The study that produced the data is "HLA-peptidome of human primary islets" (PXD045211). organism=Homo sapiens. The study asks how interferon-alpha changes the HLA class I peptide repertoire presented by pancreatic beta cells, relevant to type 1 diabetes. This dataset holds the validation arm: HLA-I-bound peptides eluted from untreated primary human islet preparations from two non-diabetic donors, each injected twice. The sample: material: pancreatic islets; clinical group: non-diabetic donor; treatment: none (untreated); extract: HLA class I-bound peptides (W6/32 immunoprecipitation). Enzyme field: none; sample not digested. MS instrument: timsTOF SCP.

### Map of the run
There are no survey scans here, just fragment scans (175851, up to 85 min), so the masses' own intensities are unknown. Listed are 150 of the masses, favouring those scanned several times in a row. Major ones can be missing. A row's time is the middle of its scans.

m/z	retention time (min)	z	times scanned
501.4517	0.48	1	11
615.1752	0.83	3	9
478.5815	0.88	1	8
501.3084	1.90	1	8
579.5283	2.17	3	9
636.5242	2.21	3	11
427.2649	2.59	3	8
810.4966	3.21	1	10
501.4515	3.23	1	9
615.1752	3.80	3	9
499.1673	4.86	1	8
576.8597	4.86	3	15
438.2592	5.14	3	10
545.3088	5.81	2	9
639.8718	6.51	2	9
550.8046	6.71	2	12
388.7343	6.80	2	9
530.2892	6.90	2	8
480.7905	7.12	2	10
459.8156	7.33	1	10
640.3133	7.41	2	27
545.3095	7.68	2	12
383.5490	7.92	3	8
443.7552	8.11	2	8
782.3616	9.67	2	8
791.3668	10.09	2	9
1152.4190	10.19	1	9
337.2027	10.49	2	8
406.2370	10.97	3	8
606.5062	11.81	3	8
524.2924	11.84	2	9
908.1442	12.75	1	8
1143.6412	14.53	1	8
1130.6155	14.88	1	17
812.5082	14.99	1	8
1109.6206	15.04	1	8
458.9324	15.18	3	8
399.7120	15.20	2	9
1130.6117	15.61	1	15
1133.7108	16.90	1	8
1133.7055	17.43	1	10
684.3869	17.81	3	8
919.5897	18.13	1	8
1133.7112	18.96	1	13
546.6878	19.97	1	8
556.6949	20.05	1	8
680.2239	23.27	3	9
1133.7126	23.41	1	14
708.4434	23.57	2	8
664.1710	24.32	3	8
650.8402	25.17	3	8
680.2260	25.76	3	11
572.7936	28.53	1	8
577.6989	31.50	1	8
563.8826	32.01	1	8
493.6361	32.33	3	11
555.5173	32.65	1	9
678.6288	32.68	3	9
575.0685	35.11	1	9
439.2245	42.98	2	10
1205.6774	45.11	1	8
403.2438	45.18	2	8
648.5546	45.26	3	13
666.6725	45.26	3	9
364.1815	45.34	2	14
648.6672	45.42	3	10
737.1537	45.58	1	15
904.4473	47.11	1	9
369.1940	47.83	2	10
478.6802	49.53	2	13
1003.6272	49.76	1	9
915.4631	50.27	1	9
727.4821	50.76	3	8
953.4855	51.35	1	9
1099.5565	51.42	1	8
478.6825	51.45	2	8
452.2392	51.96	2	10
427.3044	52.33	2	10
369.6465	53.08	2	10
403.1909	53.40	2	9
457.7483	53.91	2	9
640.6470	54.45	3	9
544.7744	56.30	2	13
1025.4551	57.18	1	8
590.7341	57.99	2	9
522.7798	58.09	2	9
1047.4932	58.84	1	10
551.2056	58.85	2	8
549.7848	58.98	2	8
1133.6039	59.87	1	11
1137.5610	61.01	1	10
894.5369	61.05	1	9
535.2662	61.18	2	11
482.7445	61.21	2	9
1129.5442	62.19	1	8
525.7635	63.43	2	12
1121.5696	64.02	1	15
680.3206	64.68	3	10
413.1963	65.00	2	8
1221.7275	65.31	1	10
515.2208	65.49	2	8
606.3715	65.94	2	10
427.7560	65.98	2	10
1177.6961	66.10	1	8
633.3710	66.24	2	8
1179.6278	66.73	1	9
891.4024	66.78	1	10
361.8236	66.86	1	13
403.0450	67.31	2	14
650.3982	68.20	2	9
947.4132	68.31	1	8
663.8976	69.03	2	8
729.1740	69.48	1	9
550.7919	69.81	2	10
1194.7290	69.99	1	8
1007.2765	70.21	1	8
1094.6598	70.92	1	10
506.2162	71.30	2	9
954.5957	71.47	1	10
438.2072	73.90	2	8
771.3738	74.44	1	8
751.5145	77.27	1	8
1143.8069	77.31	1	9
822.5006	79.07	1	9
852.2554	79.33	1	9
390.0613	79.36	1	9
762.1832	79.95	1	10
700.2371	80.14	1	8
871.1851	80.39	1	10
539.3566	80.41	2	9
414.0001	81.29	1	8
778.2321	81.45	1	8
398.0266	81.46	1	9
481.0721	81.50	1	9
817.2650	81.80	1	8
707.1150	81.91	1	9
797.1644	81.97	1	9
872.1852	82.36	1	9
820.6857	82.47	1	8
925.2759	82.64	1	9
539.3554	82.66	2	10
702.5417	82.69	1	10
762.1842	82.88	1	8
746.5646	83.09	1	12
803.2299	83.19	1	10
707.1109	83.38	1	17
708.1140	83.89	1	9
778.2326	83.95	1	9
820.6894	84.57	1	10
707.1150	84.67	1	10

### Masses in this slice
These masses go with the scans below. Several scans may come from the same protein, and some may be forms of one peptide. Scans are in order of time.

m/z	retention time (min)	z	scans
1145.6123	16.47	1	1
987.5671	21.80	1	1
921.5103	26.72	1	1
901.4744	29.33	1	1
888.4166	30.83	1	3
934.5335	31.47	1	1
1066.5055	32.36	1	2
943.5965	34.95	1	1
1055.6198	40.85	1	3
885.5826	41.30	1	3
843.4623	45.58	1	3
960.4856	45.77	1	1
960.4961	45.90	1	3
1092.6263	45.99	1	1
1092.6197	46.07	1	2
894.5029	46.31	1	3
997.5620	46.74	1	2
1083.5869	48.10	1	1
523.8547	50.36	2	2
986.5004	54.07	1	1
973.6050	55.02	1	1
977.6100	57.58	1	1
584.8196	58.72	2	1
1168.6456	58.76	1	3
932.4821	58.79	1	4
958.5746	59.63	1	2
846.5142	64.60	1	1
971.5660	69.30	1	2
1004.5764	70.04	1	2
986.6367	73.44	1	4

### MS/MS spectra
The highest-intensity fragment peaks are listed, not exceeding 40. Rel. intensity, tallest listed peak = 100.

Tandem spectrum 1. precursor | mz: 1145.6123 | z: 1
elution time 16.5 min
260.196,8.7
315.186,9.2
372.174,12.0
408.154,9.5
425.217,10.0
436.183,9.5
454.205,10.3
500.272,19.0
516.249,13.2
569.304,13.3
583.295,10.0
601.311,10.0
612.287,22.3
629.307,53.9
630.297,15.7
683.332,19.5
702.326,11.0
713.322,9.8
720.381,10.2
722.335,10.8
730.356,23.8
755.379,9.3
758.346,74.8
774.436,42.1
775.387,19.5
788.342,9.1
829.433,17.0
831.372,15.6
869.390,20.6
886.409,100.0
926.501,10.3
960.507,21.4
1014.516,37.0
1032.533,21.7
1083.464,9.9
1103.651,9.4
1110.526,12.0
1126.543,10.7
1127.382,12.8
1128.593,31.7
Interpreted peaks: b7+ = 886.409 | b6+ = 758.346 | b5+ = 629.307 | y6+ = 774.436 | b8+ = 1014.516 | prec-NH3+ = 1128.593 | a6+ = 730.356 | b5-NH3+ = 612.287 | y7+ = 960.507 | b7-NH3+ = 869.390 | b4+ = 500.272 | b3+ = 372.174 | a5+ = 601.311 | int WK = 315.186 | y2+ = 260.196
Top candidate: GQWKEEQKL
ID confidence: firm
Protein: Protein SEC13 homolog (SEC13, P55735)

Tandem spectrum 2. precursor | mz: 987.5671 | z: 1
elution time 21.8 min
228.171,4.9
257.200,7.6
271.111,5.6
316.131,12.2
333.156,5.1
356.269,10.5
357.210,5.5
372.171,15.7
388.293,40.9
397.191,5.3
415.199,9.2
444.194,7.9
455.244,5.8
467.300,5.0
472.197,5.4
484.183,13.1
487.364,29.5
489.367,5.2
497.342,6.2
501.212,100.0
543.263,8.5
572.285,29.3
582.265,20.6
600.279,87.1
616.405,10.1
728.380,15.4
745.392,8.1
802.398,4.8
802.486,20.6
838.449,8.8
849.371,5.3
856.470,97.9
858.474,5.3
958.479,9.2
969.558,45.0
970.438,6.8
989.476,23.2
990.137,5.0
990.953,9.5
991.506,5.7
Interpreted peaks: b4+ = 501.212 | b7+ = 856.470 | b5+ = 600.279 | prec-H2O+ = 969.558 | y3+ = 388.293 | y4+ = 487.364 | a5+ = 572.285 | y6+ = 802.486 | b5-H2O+ = 582.265 | b3+ = 372.171 | b6+ = 728.380 | b4-NH3+ = 484.183 | int WE = 316.131 | int VKK = 356.269 | y5+ = 616.405 | int WEV = 415.199 | int QWEV = 543.263 | int QWE = 444.194 | int KK = 257.200 | int EVK = 357.210 | int WEV-H2O = 397.191 | int VK = 228.171
Top candidate: GQWEVKKI
ID confidence: firm
Protein: Protein SEC13 homolog (SEC13, P55735)

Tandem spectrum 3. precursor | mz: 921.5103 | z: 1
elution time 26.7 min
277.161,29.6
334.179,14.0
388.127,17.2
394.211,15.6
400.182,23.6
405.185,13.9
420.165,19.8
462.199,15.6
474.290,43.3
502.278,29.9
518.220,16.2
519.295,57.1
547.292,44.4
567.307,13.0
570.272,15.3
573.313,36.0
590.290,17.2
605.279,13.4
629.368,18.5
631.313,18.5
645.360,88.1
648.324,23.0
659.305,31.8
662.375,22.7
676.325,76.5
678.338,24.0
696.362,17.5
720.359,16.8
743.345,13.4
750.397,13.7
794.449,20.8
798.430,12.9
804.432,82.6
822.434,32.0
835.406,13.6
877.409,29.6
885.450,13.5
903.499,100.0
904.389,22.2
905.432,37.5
Interpreted peaks: prec-H2O+ = 903.499 | y6+ = 645.360 | b7+ = 804.432 | b6+ = 676.325 | a5+ = 519.295 | b5+ = 547.292 | y4+ = 474.290 | b6-NH3+ = 659.305 | b2+ = 277.161 | int GNVE = 400.182 | b3+ = 334.179
Top candidate: LYGNVEKV
ID confidence: firm
Protein: Heterogeneous nuclear ribonucleoprotein L (HNRNPL, P14866)

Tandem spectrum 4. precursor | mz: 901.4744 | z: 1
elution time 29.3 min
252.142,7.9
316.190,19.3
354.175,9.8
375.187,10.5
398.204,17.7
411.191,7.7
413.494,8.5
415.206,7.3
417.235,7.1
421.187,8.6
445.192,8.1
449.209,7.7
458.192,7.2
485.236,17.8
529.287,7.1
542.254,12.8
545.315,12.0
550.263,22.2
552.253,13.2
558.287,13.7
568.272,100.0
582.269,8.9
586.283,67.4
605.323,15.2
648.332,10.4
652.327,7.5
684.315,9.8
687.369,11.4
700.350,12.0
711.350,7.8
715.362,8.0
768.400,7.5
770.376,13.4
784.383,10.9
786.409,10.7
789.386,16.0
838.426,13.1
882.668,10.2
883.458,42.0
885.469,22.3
Interpreted peaks: b6-H2O+ = 568.272 | b6+ = 586.283 | prec-H2O+ = 883.458 | y3+ = 316.190 | b5+ = 485.236 | b4+ = 398.204 | a6+ = 558.287 | b8+ = 770.376 | y7-H2O+ = 715.362 | y4+ = 417.235
Top candidate: APQTSTPSL
ID confidence: firm
Protein: Dual specificity protein phosphatase 16 (DUSP16, Q9BY84)

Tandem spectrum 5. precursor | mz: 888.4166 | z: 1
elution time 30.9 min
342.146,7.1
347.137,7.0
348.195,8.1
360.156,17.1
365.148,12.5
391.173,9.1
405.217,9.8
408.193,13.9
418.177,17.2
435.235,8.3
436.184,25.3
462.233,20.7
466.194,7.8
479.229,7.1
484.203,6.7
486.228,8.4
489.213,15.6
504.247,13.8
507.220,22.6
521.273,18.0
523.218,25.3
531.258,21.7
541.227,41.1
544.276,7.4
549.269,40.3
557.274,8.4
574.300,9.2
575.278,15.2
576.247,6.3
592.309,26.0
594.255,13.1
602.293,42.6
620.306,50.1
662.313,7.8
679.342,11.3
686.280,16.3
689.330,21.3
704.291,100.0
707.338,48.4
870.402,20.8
Interpreted peaks: y7+ = 704.291 | b7+ = 620.306 | b8+ = 707.338 | b7-H2O+ = 602.293 | y6+ = 541.227 | b6+ = 549.269 | a7+ = 592.309 | y6-H2O+ = 523.218 | b6-H2O+ = 531.258 | b8-H2O+ = 689.330 | prec-H2O+ = 870.402 | b5+ = 462.233 | a6+ = 521.273 | y7-H2O+ = 686.280 | int YGGS = 365.148 | a8+ = 679.342 | b4+ = 405.217 | b3+ = 348.195 | y5-H2O+ = 466.194 | y5+ = 484.203
Top candidate: AIYGGSASY
ID confidence: firm
Protein: Dual specificity protein phosphatase 16 (DUSP16, Q9BY84)

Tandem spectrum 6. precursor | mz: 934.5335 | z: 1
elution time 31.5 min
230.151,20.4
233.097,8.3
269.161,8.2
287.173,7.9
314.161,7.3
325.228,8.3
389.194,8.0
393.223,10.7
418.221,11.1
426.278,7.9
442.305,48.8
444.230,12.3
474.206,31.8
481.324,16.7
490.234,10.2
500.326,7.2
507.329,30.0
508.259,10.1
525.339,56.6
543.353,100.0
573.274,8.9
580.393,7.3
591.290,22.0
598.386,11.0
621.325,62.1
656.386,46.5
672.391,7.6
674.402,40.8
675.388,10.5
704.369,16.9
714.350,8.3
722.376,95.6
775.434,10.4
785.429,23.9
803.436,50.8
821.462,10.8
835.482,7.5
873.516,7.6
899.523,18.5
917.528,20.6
Interpreted peaks: b5+ = 543.353 | y6+ = 722.376 | y5+ = 621.325 | b5-H2O+ = 525.339 | b7+ = 803.436 | b4+ = 442.305 | b6-H2O+ = 656.386 | b6+ = 674.402 | b7-H2O+ = 785.429 | prec-NH3+ = 917.528 | int TK = 230.151 | y6-H2O+ = 704.369 | a7+ = 775.434 | int KTME = 490.234 | int TM = 233.097 | y7+ = 835.482
Top candidate: VITKTMEL
ID confidence: firm
Protein: E3 SUMO-protein ligase RanBP2 (RANBP2, P49792)

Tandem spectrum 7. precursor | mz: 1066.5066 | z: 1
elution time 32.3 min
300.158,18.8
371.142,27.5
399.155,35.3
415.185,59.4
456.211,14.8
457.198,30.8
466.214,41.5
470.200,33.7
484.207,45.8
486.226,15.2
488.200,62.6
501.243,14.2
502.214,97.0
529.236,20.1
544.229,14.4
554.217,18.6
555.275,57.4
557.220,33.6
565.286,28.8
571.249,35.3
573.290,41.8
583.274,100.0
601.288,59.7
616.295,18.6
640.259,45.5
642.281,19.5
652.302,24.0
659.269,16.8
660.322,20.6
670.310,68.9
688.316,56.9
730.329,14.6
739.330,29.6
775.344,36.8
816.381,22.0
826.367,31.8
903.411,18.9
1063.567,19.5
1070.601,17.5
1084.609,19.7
Interpreted peaks: b6-H2O+ = 583.274 | b5+ = 502.214 | b7-H2O+ = 670.310 | b6+ = 601.288 | b4+ = 415.185 | b7+ = 688.316 | b5-H2O+ = 484.207 | a6+ = 573.290 | y5+ = 466.214 | b8+ = 775.344 | y6+ = 565.286 | y7+ = 652.302 | a7+ = 660.322 | b3+ = 300.158
Top candidate: ALDDSVSSSSV
ID confidence: firm
Protein: E3 SUMO-protein ligase RanBP2 (RANBP2, P49792) (or a close relative)

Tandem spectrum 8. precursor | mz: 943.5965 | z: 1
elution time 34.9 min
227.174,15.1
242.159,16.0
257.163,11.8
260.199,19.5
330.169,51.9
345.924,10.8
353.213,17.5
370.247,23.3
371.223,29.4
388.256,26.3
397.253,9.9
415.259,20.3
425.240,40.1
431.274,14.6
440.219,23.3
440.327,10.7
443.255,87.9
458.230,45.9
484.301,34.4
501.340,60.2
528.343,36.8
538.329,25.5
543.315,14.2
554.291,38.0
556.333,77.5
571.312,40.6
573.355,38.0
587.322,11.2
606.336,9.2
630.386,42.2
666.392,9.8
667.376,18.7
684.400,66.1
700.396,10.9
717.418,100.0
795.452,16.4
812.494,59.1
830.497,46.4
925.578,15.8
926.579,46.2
Interpreted peaks: y6+ = 717.418 | b4+ = 443.255 | b5+ = 556.333 | b6+ = 684.400 | y4+ = 501.340 | b7+ = 812.494 | int ISE = 330.169 | y7+ = 830.497 | prec-NH3+ = 926.579 | int SELQ = 458.230 | y5+ = 630.386 | b4-H2O+ = 425.240 | a5+ = 528.343 | y3+ = 388.256 | b5-H2O+ = 538.329 | y3-H2O+ = 370.247 | a4+ = 415.259 | y2+ = 260.199 | b6-NH3+ = 667.376 | b7-NH3+ = 795.452 | prec-H2O+ = 925.578 | b2+ = 227.174 | int QK = 257.163 | y6-NH3+ = 700.396 | b6-H2O+ = 666.392
Top candidate: LISELQKL
ID confidence: firm
Protein: Telomere-associated protein RIF1 (RIF1, Q5UIP0)

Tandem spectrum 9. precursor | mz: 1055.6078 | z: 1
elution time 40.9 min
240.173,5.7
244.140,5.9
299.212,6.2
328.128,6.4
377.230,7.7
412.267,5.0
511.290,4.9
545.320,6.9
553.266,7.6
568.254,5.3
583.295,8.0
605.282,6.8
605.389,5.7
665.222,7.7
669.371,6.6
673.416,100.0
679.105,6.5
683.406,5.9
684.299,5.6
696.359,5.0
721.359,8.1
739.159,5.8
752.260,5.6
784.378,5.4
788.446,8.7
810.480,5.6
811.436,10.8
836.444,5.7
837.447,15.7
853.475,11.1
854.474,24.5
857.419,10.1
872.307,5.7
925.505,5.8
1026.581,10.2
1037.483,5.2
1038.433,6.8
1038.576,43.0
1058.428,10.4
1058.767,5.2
Interpreted peaks: y5+ = 673.416 | prec-NH3+ = 1038.576 | b7+ = 853.475 | y6+ = 788.446 | y4+ = 545.320 | a3+ = 240.173 | b7-NH3+ = 836.444 | b5+ = 511.290
Top candidate: GPLDKWRAL
ID confidence: firm
Protein: Large ribosomal subunit protein uL16 (RPL10, P27635)

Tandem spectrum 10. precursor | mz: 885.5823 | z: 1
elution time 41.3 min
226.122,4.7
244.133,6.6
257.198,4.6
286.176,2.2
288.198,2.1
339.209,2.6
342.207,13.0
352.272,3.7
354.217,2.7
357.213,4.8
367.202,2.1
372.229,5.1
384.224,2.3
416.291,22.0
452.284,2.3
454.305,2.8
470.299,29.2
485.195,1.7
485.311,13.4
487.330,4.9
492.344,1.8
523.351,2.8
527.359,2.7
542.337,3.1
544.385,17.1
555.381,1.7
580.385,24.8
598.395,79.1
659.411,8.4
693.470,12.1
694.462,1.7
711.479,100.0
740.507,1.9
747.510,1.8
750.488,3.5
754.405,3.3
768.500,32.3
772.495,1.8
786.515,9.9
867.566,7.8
Interpreted peaks: b6+ = 711.479 | b5+ = 598.395 | b7+ = 768.500 | b4+ = 470.299 | b5-H2O+ = 580.385 | y4+ = 416.291 | y5+ = 544.385 | int LDKK = 485.311 | b3+ = 342.207 | b6-H2O+ = 693.470 | y6+ = 659.411 | prec-H2O+ = 867.566 | int DK = 244.133 | int DKK = 372.229 | int LDK = 357.213 | int KK = 257.198 | b7-H2O+ = 750.488 | y5-NH3+ = 527.359 | b4-H2O+ = 452.284 | a7+ = 740.507 | y7+ = 772.495 | b6-H2O+ M+1 = 694.462
Top candidate: LLDKKIGV
ID confidence: good
Next best: IKDLKLGV (speculative)
More than one sequence is compatible with the scan.
Protein: T-complex protein 1 subunit beta (CCT2, P78371)

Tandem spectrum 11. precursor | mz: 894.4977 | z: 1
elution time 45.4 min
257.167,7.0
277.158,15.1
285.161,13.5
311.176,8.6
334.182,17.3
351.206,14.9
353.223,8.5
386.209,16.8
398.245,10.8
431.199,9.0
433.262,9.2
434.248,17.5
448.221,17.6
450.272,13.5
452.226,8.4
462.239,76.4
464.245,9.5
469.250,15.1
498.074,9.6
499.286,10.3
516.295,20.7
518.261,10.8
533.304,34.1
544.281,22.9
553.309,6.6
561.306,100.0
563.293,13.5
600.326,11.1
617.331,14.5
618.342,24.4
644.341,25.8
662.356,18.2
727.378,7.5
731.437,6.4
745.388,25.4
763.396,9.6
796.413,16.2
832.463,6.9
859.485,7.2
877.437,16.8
Interpreted peaks: b5+ = 561.306 | b4+ = 462.239 | a5+ = 533.304 | b6-H2O+ = 644.341 | b7-H2O+ = 745.388 | y6+ = 618.342 | b5-NH3+ = 544.281 | b6+ = 662.356 | a4+ = 434.248 | b3+ = 334.182 | int GQVT = 386.209 | b2+ = 277.158 | int GQV = 285.161 | y6-H2O+ = 600.326 | int LGQV = 398.245 | b7+ = 763.396 | y4+ = 433.262 | y7+ = 731.437
Top candidate: YLGQVTTI
ID confidence: good
Next best: YLGQVTLT (speculative)
More than one sequence is compatible with the scan.
Protein: SUMO-activating enzyme subunit 2 (UBA2, Q9UBT2)

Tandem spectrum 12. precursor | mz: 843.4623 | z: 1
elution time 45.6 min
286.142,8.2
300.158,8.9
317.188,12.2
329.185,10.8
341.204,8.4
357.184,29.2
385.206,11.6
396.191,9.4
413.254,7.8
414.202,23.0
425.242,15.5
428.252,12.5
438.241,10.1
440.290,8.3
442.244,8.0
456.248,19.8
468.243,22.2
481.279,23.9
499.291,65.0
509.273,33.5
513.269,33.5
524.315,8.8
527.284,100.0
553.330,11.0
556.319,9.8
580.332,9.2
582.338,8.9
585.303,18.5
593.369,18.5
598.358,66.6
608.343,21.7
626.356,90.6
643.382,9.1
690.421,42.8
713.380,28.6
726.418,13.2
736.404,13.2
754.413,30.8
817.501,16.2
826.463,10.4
Interpreted peaks: b6+ = 527.284 | b7+ = 626.356 | a7+ = 598.358 | a6+ = 499.291 | b6-H2O+ = 509.273 | b8+ = 754.413 | b4+ = 357.184 | b5+ = 414.202 | b7-H2O+ = 608.343 | y6-NH3+ = 585.303 | a8+ = 726.418 | b8-H2O+ = 736.404 | y3+ = 317.188 | int DGLV = 385.206 | a4+ = 329.185 | b5-H2O+ = 396.191 | int LAD = 300.158 | int DGL = 286.142 | y4-NH3+ = 413.254
Top candidate: GLADGLVQA
ID confidence: firm
Protein: Mitogen-activated protein kinase kinase kinase 6 (MAP3K6, O95382)

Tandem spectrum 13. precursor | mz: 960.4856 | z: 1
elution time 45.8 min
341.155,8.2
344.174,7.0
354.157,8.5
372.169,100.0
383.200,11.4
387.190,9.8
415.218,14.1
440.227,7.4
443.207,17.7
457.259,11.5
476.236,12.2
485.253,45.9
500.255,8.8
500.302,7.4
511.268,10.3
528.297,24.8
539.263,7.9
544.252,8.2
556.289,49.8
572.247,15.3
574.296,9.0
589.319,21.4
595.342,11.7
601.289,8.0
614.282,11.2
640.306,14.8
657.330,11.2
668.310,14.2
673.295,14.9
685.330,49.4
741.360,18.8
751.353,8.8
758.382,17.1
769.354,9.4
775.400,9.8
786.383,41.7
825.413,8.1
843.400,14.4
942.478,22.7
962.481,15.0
Interpreted peaks: b3+ = 372.169 | b5+ = 556.289 | b6+ = 685.330 | b4+ = 485.253 | b7+ = 786.383 | a5+ = 528.297 | prec-H2O+ = 942.478 | y6+ = 589.319 | a7+ = 758.382 | b8+ = 843.400 | b6-NH3+ = 668.310 | int IAET = 415.218 | y5+ = 476.236 | a4+ = 457.259 | a6+ = 657.330 | y4-H2O+ = 387.190 | y7+ = 775.400 | b7-NH3+ = 769.354 | int WIAE = 500.255 | b5-NH3+ = 539.263 | a3+ = 344.174
Top candidate: GQWIAETGV
ID confidence: firm
Protein: Protein chibby homolog 1 (CBY1, Q9Y3M2)

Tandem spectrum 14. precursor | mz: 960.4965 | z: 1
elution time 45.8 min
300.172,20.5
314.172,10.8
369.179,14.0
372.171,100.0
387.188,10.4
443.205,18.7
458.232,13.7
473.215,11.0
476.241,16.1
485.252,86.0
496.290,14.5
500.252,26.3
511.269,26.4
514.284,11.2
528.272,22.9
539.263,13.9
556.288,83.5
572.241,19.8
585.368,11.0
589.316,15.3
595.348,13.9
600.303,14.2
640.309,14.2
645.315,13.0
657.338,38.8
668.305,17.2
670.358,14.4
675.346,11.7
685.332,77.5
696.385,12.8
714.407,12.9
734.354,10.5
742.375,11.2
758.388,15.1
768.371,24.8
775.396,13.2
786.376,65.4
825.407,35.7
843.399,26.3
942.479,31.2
Same precursor as scan 13 and at about the same time. Recurring here: that scan's b4+, b5+, b6+, b7+, b8+, y5+, y6+ and y7+.
Interpreted peaks: b3+ = 372.171 | b4+ = 485.252 | b5+ = 556.288 | b6+ = 685.332 | b7+ = 786.376 | a6+ = 657.338 | prec-H2O+ = 942.479 | int WIAE = 500.252 | b8+ = 843.399 | b7-H2O+ = 768.371 | int WI = 300.172 | b6-NH3+ = 668.305 | y5+ = 476.241 | y6+ = 589.316 | a7+ = 758.388 | b5-NH3+ = 539.263 | y5-H2O+ = 458.232 | y7+ = 775.396 | int IAE = 314.172 | y4-H2O+ = 387.188
Top candidate: GQWIAETGV
ID confidence: firm
Protein: Protein chibby homolog 1 (CBY1, Q9Y3M2)

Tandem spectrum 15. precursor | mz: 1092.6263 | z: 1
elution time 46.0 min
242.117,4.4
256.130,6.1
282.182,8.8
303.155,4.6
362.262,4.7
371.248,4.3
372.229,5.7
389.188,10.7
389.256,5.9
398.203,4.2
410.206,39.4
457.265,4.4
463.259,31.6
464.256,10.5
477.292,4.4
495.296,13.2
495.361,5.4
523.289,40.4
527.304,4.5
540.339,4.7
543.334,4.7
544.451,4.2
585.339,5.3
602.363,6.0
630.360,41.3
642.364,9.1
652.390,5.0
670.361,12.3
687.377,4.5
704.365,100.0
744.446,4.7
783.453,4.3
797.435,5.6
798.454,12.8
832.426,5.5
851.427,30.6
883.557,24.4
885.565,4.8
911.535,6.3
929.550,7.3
Interpreted peaks: y7+ = 704.365 | b6+ = 630.360 | int PGSPAI = 523.289 | int PGSPA = 410.206 | y4+ = 463.259 | y8+ = 851.427 | b8+ = 798.454 | int FPGS = 389.188 | y4+ M+1 = 464.256 | int PAI = 282.182 | b9+ = 911.535 | int SPA = 256.130 | a6+ = 602.363 | b3+ = 389.256 | b5+ = 543.334 | int PGS = 242.117
Top candidate: KLFPGSPAIY
ID confidence: firm
Protein: E3 SUMO-protein ligase RanBP2 (RANBP2, P49792) (or a close relative)

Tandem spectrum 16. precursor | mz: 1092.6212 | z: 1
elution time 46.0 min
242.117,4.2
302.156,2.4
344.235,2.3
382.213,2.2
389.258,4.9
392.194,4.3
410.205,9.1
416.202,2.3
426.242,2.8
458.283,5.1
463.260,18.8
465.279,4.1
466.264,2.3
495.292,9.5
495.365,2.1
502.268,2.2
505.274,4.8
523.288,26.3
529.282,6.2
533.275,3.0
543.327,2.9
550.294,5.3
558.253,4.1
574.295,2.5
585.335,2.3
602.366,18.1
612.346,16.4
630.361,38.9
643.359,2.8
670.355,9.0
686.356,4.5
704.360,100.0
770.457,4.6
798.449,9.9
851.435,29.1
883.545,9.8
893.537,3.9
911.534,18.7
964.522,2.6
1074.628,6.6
The same precursor as scan 15 and at about the same time. The peaks in common include scan 15's b3+, b5+, b6+, b8+, b9+, y4+, y7+ and y8+.
Interpreted peaks: y7+ = 704.360 | b6+ = 630.361 | y8+ = 851.435 | int PGSPAI = 523.288 | y4+ = 463.260 | b9+ = 911.534 | a6+ = 602.366 | b6-H2O+ = 612.346 | b8+ = 798.449 | a9+ = 883.545 | int PGSPA = 410.205 | prec-H2O+ = 1074.628 | y5+ = 550.294 | b3+ = 389.258 | a8+ = 770.457 | y7-H2O+ = 686.356 | int PGS = 242.117 | b9-H2O+ = 893.537 | b5+ = 543.327 | y9+ = 964.522 | int FPG = 302.156
Top candidate: KLFPGSPAIY
ID confidence: firm
Protein: E3 SUMO-protein ligase RanBP2 (RANBP2, P49792) (or a close relative)

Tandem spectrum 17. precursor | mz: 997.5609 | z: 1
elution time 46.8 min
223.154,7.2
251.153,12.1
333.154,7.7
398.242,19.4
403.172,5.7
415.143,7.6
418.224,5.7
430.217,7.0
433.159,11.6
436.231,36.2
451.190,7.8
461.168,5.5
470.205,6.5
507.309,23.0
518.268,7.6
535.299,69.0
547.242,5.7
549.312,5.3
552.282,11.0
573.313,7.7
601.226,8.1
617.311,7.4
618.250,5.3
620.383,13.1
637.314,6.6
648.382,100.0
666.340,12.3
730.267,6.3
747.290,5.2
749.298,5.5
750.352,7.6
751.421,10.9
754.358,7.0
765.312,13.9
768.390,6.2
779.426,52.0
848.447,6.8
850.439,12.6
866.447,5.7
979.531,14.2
Interpreted peaks: b6+ = 648.382 | b5+ = 535.299 | b7+ = 779.426 | b4+ = 436.231 | a5+ = 507.309 | int IGQV = 398.242 | prec-H2O+ = 979.531 | a6+ = 620.383 | b2+ = 251.153 | a7+ = 751.421 | b5-NH3+ = 518.268 | a2+ = 223.154 | b8-H2O+ = 848.447 | b8+ = 866.447 | b4-H2O+ = 418.224
Top candidate: HIGQVIMSI
ID confidence: firm
Protein: Large ribosomal subunit protein uL16 (RPL10, P27635) (or a close relative)

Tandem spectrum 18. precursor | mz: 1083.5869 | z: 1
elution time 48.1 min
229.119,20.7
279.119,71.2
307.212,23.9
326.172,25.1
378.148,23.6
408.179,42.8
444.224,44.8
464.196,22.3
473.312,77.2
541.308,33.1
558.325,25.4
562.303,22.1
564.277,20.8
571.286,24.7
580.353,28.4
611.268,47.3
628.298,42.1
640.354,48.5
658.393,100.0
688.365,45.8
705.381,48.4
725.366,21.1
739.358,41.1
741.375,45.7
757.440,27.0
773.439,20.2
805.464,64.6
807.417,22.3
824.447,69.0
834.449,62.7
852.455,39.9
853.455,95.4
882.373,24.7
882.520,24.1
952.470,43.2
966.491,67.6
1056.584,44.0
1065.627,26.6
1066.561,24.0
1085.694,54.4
Interpreted peaks: y6+ = 658.393 | y4+ = 473.312 | b2+ = 279.119 | a7+ = 824.447 | b8+ = 966.491 | y7+ = 805.464 | b7-H2O+ = 834.449 | b5+ = 611.268 | b6+ = 739.358 | b7+ = 852.455 | prec-NH3+ = 1066.561 | int MFGQ = 464.196
Top candidate: FMFGQKLNV
ID confidence: firm
Protein: Heterogeneous nuclear ribonucleoprotein L (HNRNPL, P14866)

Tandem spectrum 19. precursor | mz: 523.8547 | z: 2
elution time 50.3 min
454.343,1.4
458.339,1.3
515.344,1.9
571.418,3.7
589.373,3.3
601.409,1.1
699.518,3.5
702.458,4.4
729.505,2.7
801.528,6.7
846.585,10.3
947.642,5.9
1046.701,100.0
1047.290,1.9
Interpreted peaks: prec+ = 1046.701 | y7+ = 846.585 | b7+ = 801.528 | b6+ = 702.458 | y5+ = 571.418 | y6+ = 699.518 | b5+ = 589.373 | prec-NH3++ = 515.344 | int KLIV = 454.343 | y4+ = 458.339
Top candidate: SLFKLIVKV
ID confidence: firm
Protein: Telomere-associated protein RIF1 (RIF1, Q5UIP0)

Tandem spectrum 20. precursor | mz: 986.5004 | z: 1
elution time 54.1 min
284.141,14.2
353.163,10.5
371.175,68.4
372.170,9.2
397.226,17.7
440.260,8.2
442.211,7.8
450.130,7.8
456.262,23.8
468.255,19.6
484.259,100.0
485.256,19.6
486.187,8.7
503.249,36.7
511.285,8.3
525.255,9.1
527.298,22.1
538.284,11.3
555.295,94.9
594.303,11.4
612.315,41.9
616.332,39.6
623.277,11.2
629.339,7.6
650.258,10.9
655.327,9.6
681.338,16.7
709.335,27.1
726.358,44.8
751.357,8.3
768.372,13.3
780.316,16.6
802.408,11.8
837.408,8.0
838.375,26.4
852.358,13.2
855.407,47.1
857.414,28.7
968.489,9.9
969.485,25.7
Interpreted peaks: b4+ = 484.259 | b5+ = 555.295 | b3+ = 371.175 | b8+ = 855.407 | b7+ = 726.358 | b6+ = 612.315 | y6+ = 616.332 | y5+ = 503.249 | b7-NH3+ = 709.335 | b8-NH3+ = 838.375 | prec-NH3+ = 969.485 | a4+ = 456.262 | a5+ = 527.298 | b4+ M+1 = 485.256 | int PWLA = 468.255 | int PWL = 397.226 | int PW = 284.141 | y7+ = 802.408 | b6-H2O+ = 594.303 | prec-H2O+ = 968.489 | b8-H2O+ = 837.408
Top candidate: SPWLAGNEL
ID confidence: firm
Protein: Aminoacyl tRNA synthase complex-interacting multifunctional protein 2 (AIMP2, Q13155)

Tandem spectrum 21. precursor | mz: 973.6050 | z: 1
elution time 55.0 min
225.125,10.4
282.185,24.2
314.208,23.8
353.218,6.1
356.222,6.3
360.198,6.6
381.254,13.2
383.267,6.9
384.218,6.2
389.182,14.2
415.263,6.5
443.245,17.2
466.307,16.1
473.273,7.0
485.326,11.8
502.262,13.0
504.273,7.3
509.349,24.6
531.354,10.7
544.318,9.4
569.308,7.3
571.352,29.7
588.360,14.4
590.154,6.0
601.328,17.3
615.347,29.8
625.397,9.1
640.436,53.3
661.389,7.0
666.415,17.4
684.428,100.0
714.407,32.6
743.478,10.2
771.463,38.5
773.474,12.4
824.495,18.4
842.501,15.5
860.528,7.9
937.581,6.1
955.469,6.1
Interpreted peaks: b6+ = 684.428 | b7+ = 771.463 | b5+ = 571.352 | b3+ = 314.208 | b8-H2O+ = 824.495 | b6-H2O+ = 666.415 | b4+ = 443.245 | b8+ = 842.501 | y7+ = 773.474 | y5+ = 531.354 | a7+ = 743.478 | int LLE = 356.222
Top candidate: SLLEKLSAL
ID confidence: good
Next best: IKETVLSAL (speculative)
More than one sequence is compatible with the scan.
Protein: Kinesin-like protein KIF3A (KIF3A, Q9Y496)

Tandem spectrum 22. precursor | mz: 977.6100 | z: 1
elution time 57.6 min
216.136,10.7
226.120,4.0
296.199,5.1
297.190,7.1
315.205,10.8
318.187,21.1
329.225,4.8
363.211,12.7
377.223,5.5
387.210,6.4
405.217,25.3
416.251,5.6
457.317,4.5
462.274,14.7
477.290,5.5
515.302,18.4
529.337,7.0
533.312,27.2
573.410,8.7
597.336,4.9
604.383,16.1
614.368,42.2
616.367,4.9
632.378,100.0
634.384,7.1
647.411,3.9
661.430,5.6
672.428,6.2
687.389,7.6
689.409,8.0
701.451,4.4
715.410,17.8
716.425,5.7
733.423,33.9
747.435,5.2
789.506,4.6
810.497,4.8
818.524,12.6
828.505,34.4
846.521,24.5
Interpreted peaks: b6+ = 632.378 | b6-H2O+ = 614.368 | b8-H2O+ = 828.505 | b7+ = 733.423 | b5+ = 533.312 | b4+ = 405.217 | b8+ = 846.521 | b3+ = 318.187 | b5-H2O+ = 515.302 | b7-H2O+ = 715.410 | a6+ = 604.383 | int FSKV = 462.274 | int FSK = 363.211 | a8+ = 818.524 | int SKV = 315.205 | int SK = 216.136 | y5+ = 573.410 | int SKV-H2O = 297.190 | b4-H2O+ = 387.210 | b7-NH3+ = 716.425 | int SKVT = 416.251 | a4+ = 377.223 | int KVT = 329.225 | y7-H2O+ = 789.506
Top candidate: GLFSKVTLI
ID confidence: firm
Protein: Protein HTATIP2 (HTATIP2, Q9BUP3)

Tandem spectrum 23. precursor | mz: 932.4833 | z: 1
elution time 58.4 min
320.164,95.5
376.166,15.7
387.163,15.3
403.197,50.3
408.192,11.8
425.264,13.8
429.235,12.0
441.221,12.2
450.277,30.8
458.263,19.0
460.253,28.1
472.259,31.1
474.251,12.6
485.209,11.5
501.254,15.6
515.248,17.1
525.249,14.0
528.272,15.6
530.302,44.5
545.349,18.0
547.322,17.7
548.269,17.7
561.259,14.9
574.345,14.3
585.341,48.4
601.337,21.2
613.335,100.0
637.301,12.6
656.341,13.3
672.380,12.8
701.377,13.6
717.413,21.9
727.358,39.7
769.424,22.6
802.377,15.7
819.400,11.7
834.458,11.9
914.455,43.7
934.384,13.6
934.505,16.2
Interpreted peaks: b6+ = 613.335 | y3+ = 320.164 | b4+ = 403.197 | a6+ = 585.341 | y5+ = 530.302 | prec-H2O+ = 914.455 | int PAAPL = 450.277 | y8+ = 769.424 | y6+ = 601.337 | int PAAPLP = 547.322 | y7+ = 672.380
Top candidate: YPAAPLPGF
ID confidence: firm
Protein: Galactokinase (GALK1, P51570)

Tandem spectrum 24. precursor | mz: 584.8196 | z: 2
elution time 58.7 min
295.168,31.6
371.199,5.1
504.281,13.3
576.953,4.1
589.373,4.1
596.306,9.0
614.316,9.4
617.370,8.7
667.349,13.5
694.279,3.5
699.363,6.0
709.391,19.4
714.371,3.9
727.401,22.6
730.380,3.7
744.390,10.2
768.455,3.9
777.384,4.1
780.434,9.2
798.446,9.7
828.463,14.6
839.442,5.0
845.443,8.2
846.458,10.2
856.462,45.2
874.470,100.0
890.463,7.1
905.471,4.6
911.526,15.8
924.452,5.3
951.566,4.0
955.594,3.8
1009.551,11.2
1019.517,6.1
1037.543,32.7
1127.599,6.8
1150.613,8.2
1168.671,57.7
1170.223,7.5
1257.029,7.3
Interpreted peaks: b7+ = 874.470 | b7-H2O+ = 856.462 | b8+ = 1037.543 | y2+ = 295.168 | b6+ = 727.401 | b6-H2O+ = 709.391 | y7+ = 911.526 | int KDIF = 504.281 | a8+ = 1009.551 | y6+ = 798.446 | b5+ = 614.316 | y6-H2O+ = 780.434 | b5-H2O+ = 596.306 | b8-H2O+ = 1019.517 | b3+ = 371.199
Top candidate: EQIKDIFYI
ID confidence: firm
Protein: Phosphorylated adapter RNA export protein (PHAX, Q9H814)

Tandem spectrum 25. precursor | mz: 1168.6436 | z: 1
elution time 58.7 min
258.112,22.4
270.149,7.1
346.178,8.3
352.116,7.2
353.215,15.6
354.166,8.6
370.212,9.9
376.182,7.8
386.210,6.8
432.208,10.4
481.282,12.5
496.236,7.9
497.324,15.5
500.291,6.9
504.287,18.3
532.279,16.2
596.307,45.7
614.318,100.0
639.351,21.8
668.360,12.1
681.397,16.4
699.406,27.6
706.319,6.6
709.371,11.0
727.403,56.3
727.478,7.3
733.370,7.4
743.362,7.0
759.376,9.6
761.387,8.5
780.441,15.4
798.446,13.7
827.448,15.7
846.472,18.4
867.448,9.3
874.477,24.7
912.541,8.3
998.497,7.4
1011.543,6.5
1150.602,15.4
The same neutral mass as scan 24, at another charge and at about the same time. The peaks in common include that scan's b5+, b6+, b7+ and y6+.
Interpreted peaks: b5+ = 614.318 | b6+ = 727.403 | b5-H2O+ = 596.307 | a6+ = 699.406 | b7+ = 874.477 | b2+ = 258.112 | a7+ = 846.472 | int KDIF = 504.287 | y6-H2O+ = 780.441 | y6+ = 798.446 | b4-H2O+ = 481.282
Top candidate: EQIKDIFYI
ID confidence: firm
Protein: Phosphorylated adapter RNA export protein (PHAX, Q9H814)

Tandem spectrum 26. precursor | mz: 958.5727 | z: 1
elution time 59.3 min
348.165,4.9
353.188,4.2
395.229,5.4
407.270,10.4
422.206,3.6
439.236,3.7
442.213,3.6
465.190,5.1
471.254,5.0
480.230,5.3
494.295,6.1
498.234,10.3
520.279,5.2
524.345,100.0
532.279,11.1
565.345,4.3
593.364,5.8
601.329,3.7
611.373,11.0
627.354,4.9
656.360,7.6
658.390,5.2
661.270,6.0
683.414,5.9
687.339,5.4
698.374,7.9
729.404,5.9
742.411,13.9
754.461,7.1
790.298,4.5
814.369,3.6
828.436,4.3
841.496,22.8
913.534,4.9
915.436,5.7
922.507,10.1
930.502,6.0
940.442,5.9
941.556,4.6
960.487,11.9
Interpreted peaks: y5+ = 524.345 | b8+ = 841.496 | b7+ = 742.411 | b5+ = 532.279 | y6+ = 611.373 | int PPLV = 407.270 | y6-H2O+ = 593.364 | int SPPL = 395.229 | prec-NH3+ = 941.556 | int ASPP = 353.188
Top candidate: YLASPPLVV
ID confidence: firm
Protein: Iron-responsive element-binding protein 2 (IREB2, P48200)

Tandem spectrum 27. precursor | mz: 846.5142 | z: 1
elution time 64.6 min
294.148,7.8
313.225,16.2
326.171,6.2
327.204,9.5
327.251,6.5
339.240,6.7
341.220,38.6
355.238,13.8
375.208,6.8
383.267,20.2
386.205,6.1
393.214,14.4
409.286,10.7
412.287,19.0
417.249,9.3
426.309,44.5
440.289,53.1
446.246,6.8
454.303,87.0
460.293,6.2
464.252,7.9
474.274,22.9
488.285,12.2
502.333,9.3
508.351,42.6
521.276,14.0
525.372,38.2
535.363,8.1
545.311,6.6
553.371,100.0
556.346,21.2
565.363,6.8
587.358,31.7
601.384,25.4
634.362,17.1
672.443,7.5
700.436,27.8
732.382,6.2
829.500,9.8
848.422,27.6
Interpreted peaks: b6+ = 553.371 | int LGLG = 341.220 | a6+ = 525.372 | b7+ = 700.436 | b4+ = 383.267 | y6+ = 634.362 | y5+ = 521.276 | prec-NH3+ = 829.500 | b6-H2O+ = 535.363 | y4+ = 464.252 | y2+ = 294.148 | a7+ = 672.443 | int GLGF = 375.208 | y4-H2O+ = 446.246
Top candidate: VLLGLGFQ
ID confidence: tentative
Next best: VLLGAVGAF (speculative); LVLNLFQ (speculative)
More than one sequence is compatible with the scan.

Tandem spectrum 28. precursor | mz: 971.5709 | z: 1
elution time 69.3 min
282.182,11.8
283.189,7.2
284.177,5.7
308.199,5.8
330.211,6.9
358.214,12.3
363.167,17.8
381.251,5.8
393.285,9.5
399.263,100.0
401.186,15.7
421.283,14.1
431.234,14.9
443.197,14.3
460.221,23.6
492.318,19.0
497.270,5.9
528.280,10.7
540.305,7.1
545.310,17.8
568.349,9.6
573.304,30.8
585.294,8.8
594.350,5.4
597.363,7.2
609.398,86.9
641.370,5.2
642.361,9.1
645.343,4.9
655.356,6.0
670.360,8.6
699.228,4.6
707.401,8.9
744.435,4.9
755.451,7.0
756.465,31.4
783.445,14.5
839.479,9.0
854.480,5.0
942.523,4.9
Interpreted peaks: y4+ = 399.263 | y6+ = 609.398 | y7+ = 756.465 | b5+ = 573.304 | b4+ = 460.221 | int PLPLA = 492.318 | b3+ = 363.167 | a5+ = 545.310 | b7+ = 783.445 | b4-NH3+ = 443.197 | int PLPL = 421.283 | int FPL = 358.214 | int PLA = 282.182 | a6+ = 642.361 | b6+ = 670.360 | a7+ = 755.451 | int PLP = 308.199 | y4-H2O+ = 381.251 | b8+ = 854.480
Top candidate: SQFPLPLAV
ID confidence: firm
Protein: GPI inositol-deacylase (PGAP1, Q75T13)

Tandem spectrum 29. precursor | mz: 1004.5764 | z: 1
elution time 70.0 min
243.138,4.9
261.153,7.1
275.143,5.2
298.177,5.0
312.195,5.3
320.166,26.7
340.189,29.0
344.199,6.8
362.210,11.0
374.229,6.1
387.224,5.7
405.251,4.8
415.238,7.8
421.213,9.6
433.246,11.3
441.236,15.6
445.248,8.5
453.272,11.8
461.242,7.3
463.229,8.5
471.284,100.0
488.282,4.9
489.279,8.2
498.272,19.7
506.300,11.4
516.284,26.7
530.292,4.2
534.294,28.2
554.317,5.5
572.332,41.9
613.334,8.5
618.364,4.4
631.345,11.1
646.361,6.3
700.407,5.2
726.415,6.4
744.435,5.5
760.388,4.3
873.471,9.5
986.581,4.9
Interpreted peaks: y4+ = 471.284 | y5+ = 572.332 | int PLE = 340.189 | b5+ = 534.294 | b3+ = 320.166 | b5-H2O+ = 516.284 | int TPLE = 441.236 | y4-H2O+ = 453.272 | a5+ = 506.300 | b4+ = 433.246 | b6+ = 631.345 | int FLT = 362.210 | b8+ = 873.471 | b6-H2O+ = 613.334 | b4-H2O+ = 415.238 | int FLT-H2O = 344.199 | b7-H2O+ = 726.415 | y3+ = 374.229 | y5-H2O+ = 554.317 | b7+ = 744.435 | int LTP = 312.195 | y2-H2O+ = 243.138 | prec-H2O+ = 986.581 | a4+ = 405.251
Top candidate: TAFLTPLEI
ID confidence: firm
Protein: CD2-associated protein (CD2AP, Q9Y5K6)

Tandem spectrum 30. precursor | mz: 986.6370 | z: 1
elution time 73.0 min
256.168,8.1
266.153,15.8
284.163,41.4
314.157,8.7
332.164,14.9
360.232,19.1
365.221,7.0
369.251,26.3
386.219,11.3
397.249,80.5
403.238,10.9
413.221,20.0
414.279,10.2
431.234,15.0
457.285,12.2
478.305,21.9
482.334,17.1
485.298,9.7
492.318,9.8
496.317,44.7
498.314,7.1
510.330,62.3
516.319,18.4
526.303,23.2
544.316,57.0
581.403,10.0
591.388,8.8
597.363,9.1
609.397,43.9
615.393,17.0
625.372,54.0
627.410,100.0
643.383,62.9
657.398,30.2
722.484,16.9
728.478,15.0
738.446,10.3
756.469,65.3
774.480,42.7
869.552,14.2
Interpreted peaks: y6+ = 627.410 | int PSVI = 397.249 | b7+ = 756.469 | b6+ = 643.383 | int PSVIL = 510.330 | b5+ = 544.316 | b6-H2O+ = 625.372 | y6-H2O+ = 609.397 | y7+ = 774.480 | int PSV = 284.163 | b5-H2O+ = 526.303 | b3+ = 360.232 | a5+ = 516.319 | a6+ = 615.393 | int PSV-H2O = 266.153 | int FPSV = 431.234 | a7+ = 728.478 | int FPS = 332.164 | b8+ = 869.552 | b4+ = 457.285 | int FPS-H2O = 314.157
Top candidate: VLFPSVILV
ID confidence: firm
Protein: Probable small intestine urate exporter (SLC17A4, Q9Y2C5)

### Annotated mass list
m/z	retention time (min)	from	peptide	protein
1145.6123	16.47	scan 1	GQWKEEQKL	SEC13
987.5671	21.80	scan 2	GQWEVKKI	SEC13
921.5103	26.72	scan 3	LYGNVEKV	HNRNPL
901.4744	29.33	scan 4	APQTSTPSL	DUSP16
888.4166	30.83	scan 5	AIYGGSASY	DUSP16
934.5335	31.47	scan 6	VITKTMEL	RANBP2
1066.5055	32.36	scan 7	ALDDSVSSSSV	RANBP2 (or a close relative)
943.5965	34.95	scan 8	LISELQKL	RIF1
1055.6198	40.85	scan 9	GPLDKWRAL	RPL10
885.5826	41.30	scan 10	LLDKKIGV	CCT2
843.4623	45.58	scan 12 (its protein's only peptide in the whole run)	GLADGLVQA	MAP3K6 (rests on one peptide)
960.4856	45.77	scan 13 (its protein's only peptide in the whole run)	GQWIAETGV	CBY1 (rests on one peptide)
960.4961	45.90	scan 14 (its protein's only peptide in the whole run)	GQWIAETGV	CBY1 (rests on one peptide)
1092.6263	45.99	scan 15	KLFPGSPAIY	RANBP2 (or a close relative)
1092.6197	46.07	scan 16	KLFPGSPAIY	RANBP2 (or a close relative)
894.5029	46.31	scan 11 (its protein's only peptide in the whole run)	YLGQVTTI	UBA2 (rests on one peptide)
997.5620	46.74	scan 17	HIGQVIMSI	RPL10 (or a close relative)
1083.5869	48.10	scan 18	FMFGQKLNV	HNRNPL
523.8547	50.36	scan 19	SLFKLIVKV	RIF1
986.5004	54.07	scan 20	SPWLAGNEL	AIMP2
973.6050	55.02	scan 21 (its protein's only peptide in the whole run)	SLLEKLSAL	KIF3A (rests on one peptide)
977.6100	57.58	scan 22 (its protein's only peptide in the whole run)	GLFSKVTLI	HTATIP2 (rests on one peptide)
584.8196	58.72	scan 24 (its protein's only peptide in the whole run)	EQIKDIFYI	PHAX (rests on one peptide)
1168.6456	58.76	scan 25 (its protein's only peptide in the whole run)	EQIKDIFYI	PHAX (rests on one peptide)
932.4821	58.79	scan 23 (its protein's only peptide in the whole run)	YPAAPLPGF	GALK1 (rests on one peptide)
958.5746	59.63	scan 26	YLASPPLVV	IREB2
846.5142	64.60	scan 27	VLLGLGFQ (uncertain)	-
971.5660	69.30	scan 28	SQFPLPLAV	PGAP1
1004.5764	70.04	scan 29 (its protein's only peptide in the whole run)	TAFLTPLEI	CD2AP (rests on one peptide)
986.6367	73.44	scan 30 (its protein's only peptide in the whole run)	VLFPSVILV	SLC17A4 (rests on one peptide)

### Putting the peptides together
- Scans 1 and 2: 2 peptides of Protein SEC13 homolog (SEC13, P55735). These scans cover residues 138-145 and 200-208 of its 322 residues.
- Scans 3 and 18: 2 peptides of Heterogeneous nuclear ribonucleoprotein L (HNRNPL, P14866). These scans cover residues 405-412 and 443-451 of its 589 residues.
- Scans 4 and 5: 2 peptides of Dual specificity protein phosphatase 16 (DUSP16, Q9BY84). These scans cover residues 545-553 and 571-579 of its 665 residues.
- Scans 6, 7, 15 and 16: 3 peptides of E3 SUMO-protein ligase RanBP2 (RANBP2, P49792). These scans cover residues 123-132, 2233-2243 and 2986-2993 of its 3224 residues. 2 of the peptides could also come from a close relative.
- Scans 8 and 19: 2 peptides of Telomere-associated protein RIF1 (RIF1, Q5UIP0). These scans cover residues 233-240 and 802-810 of its 2472 residues.
- Scans 9 and 17: 2 peptides of Large ribosomal subunit protein uL16 (RPL10, P27635). These scans cover residues 130-138 and 204-212 of its 214 residues. 1 of the peptides could also come from a close relative.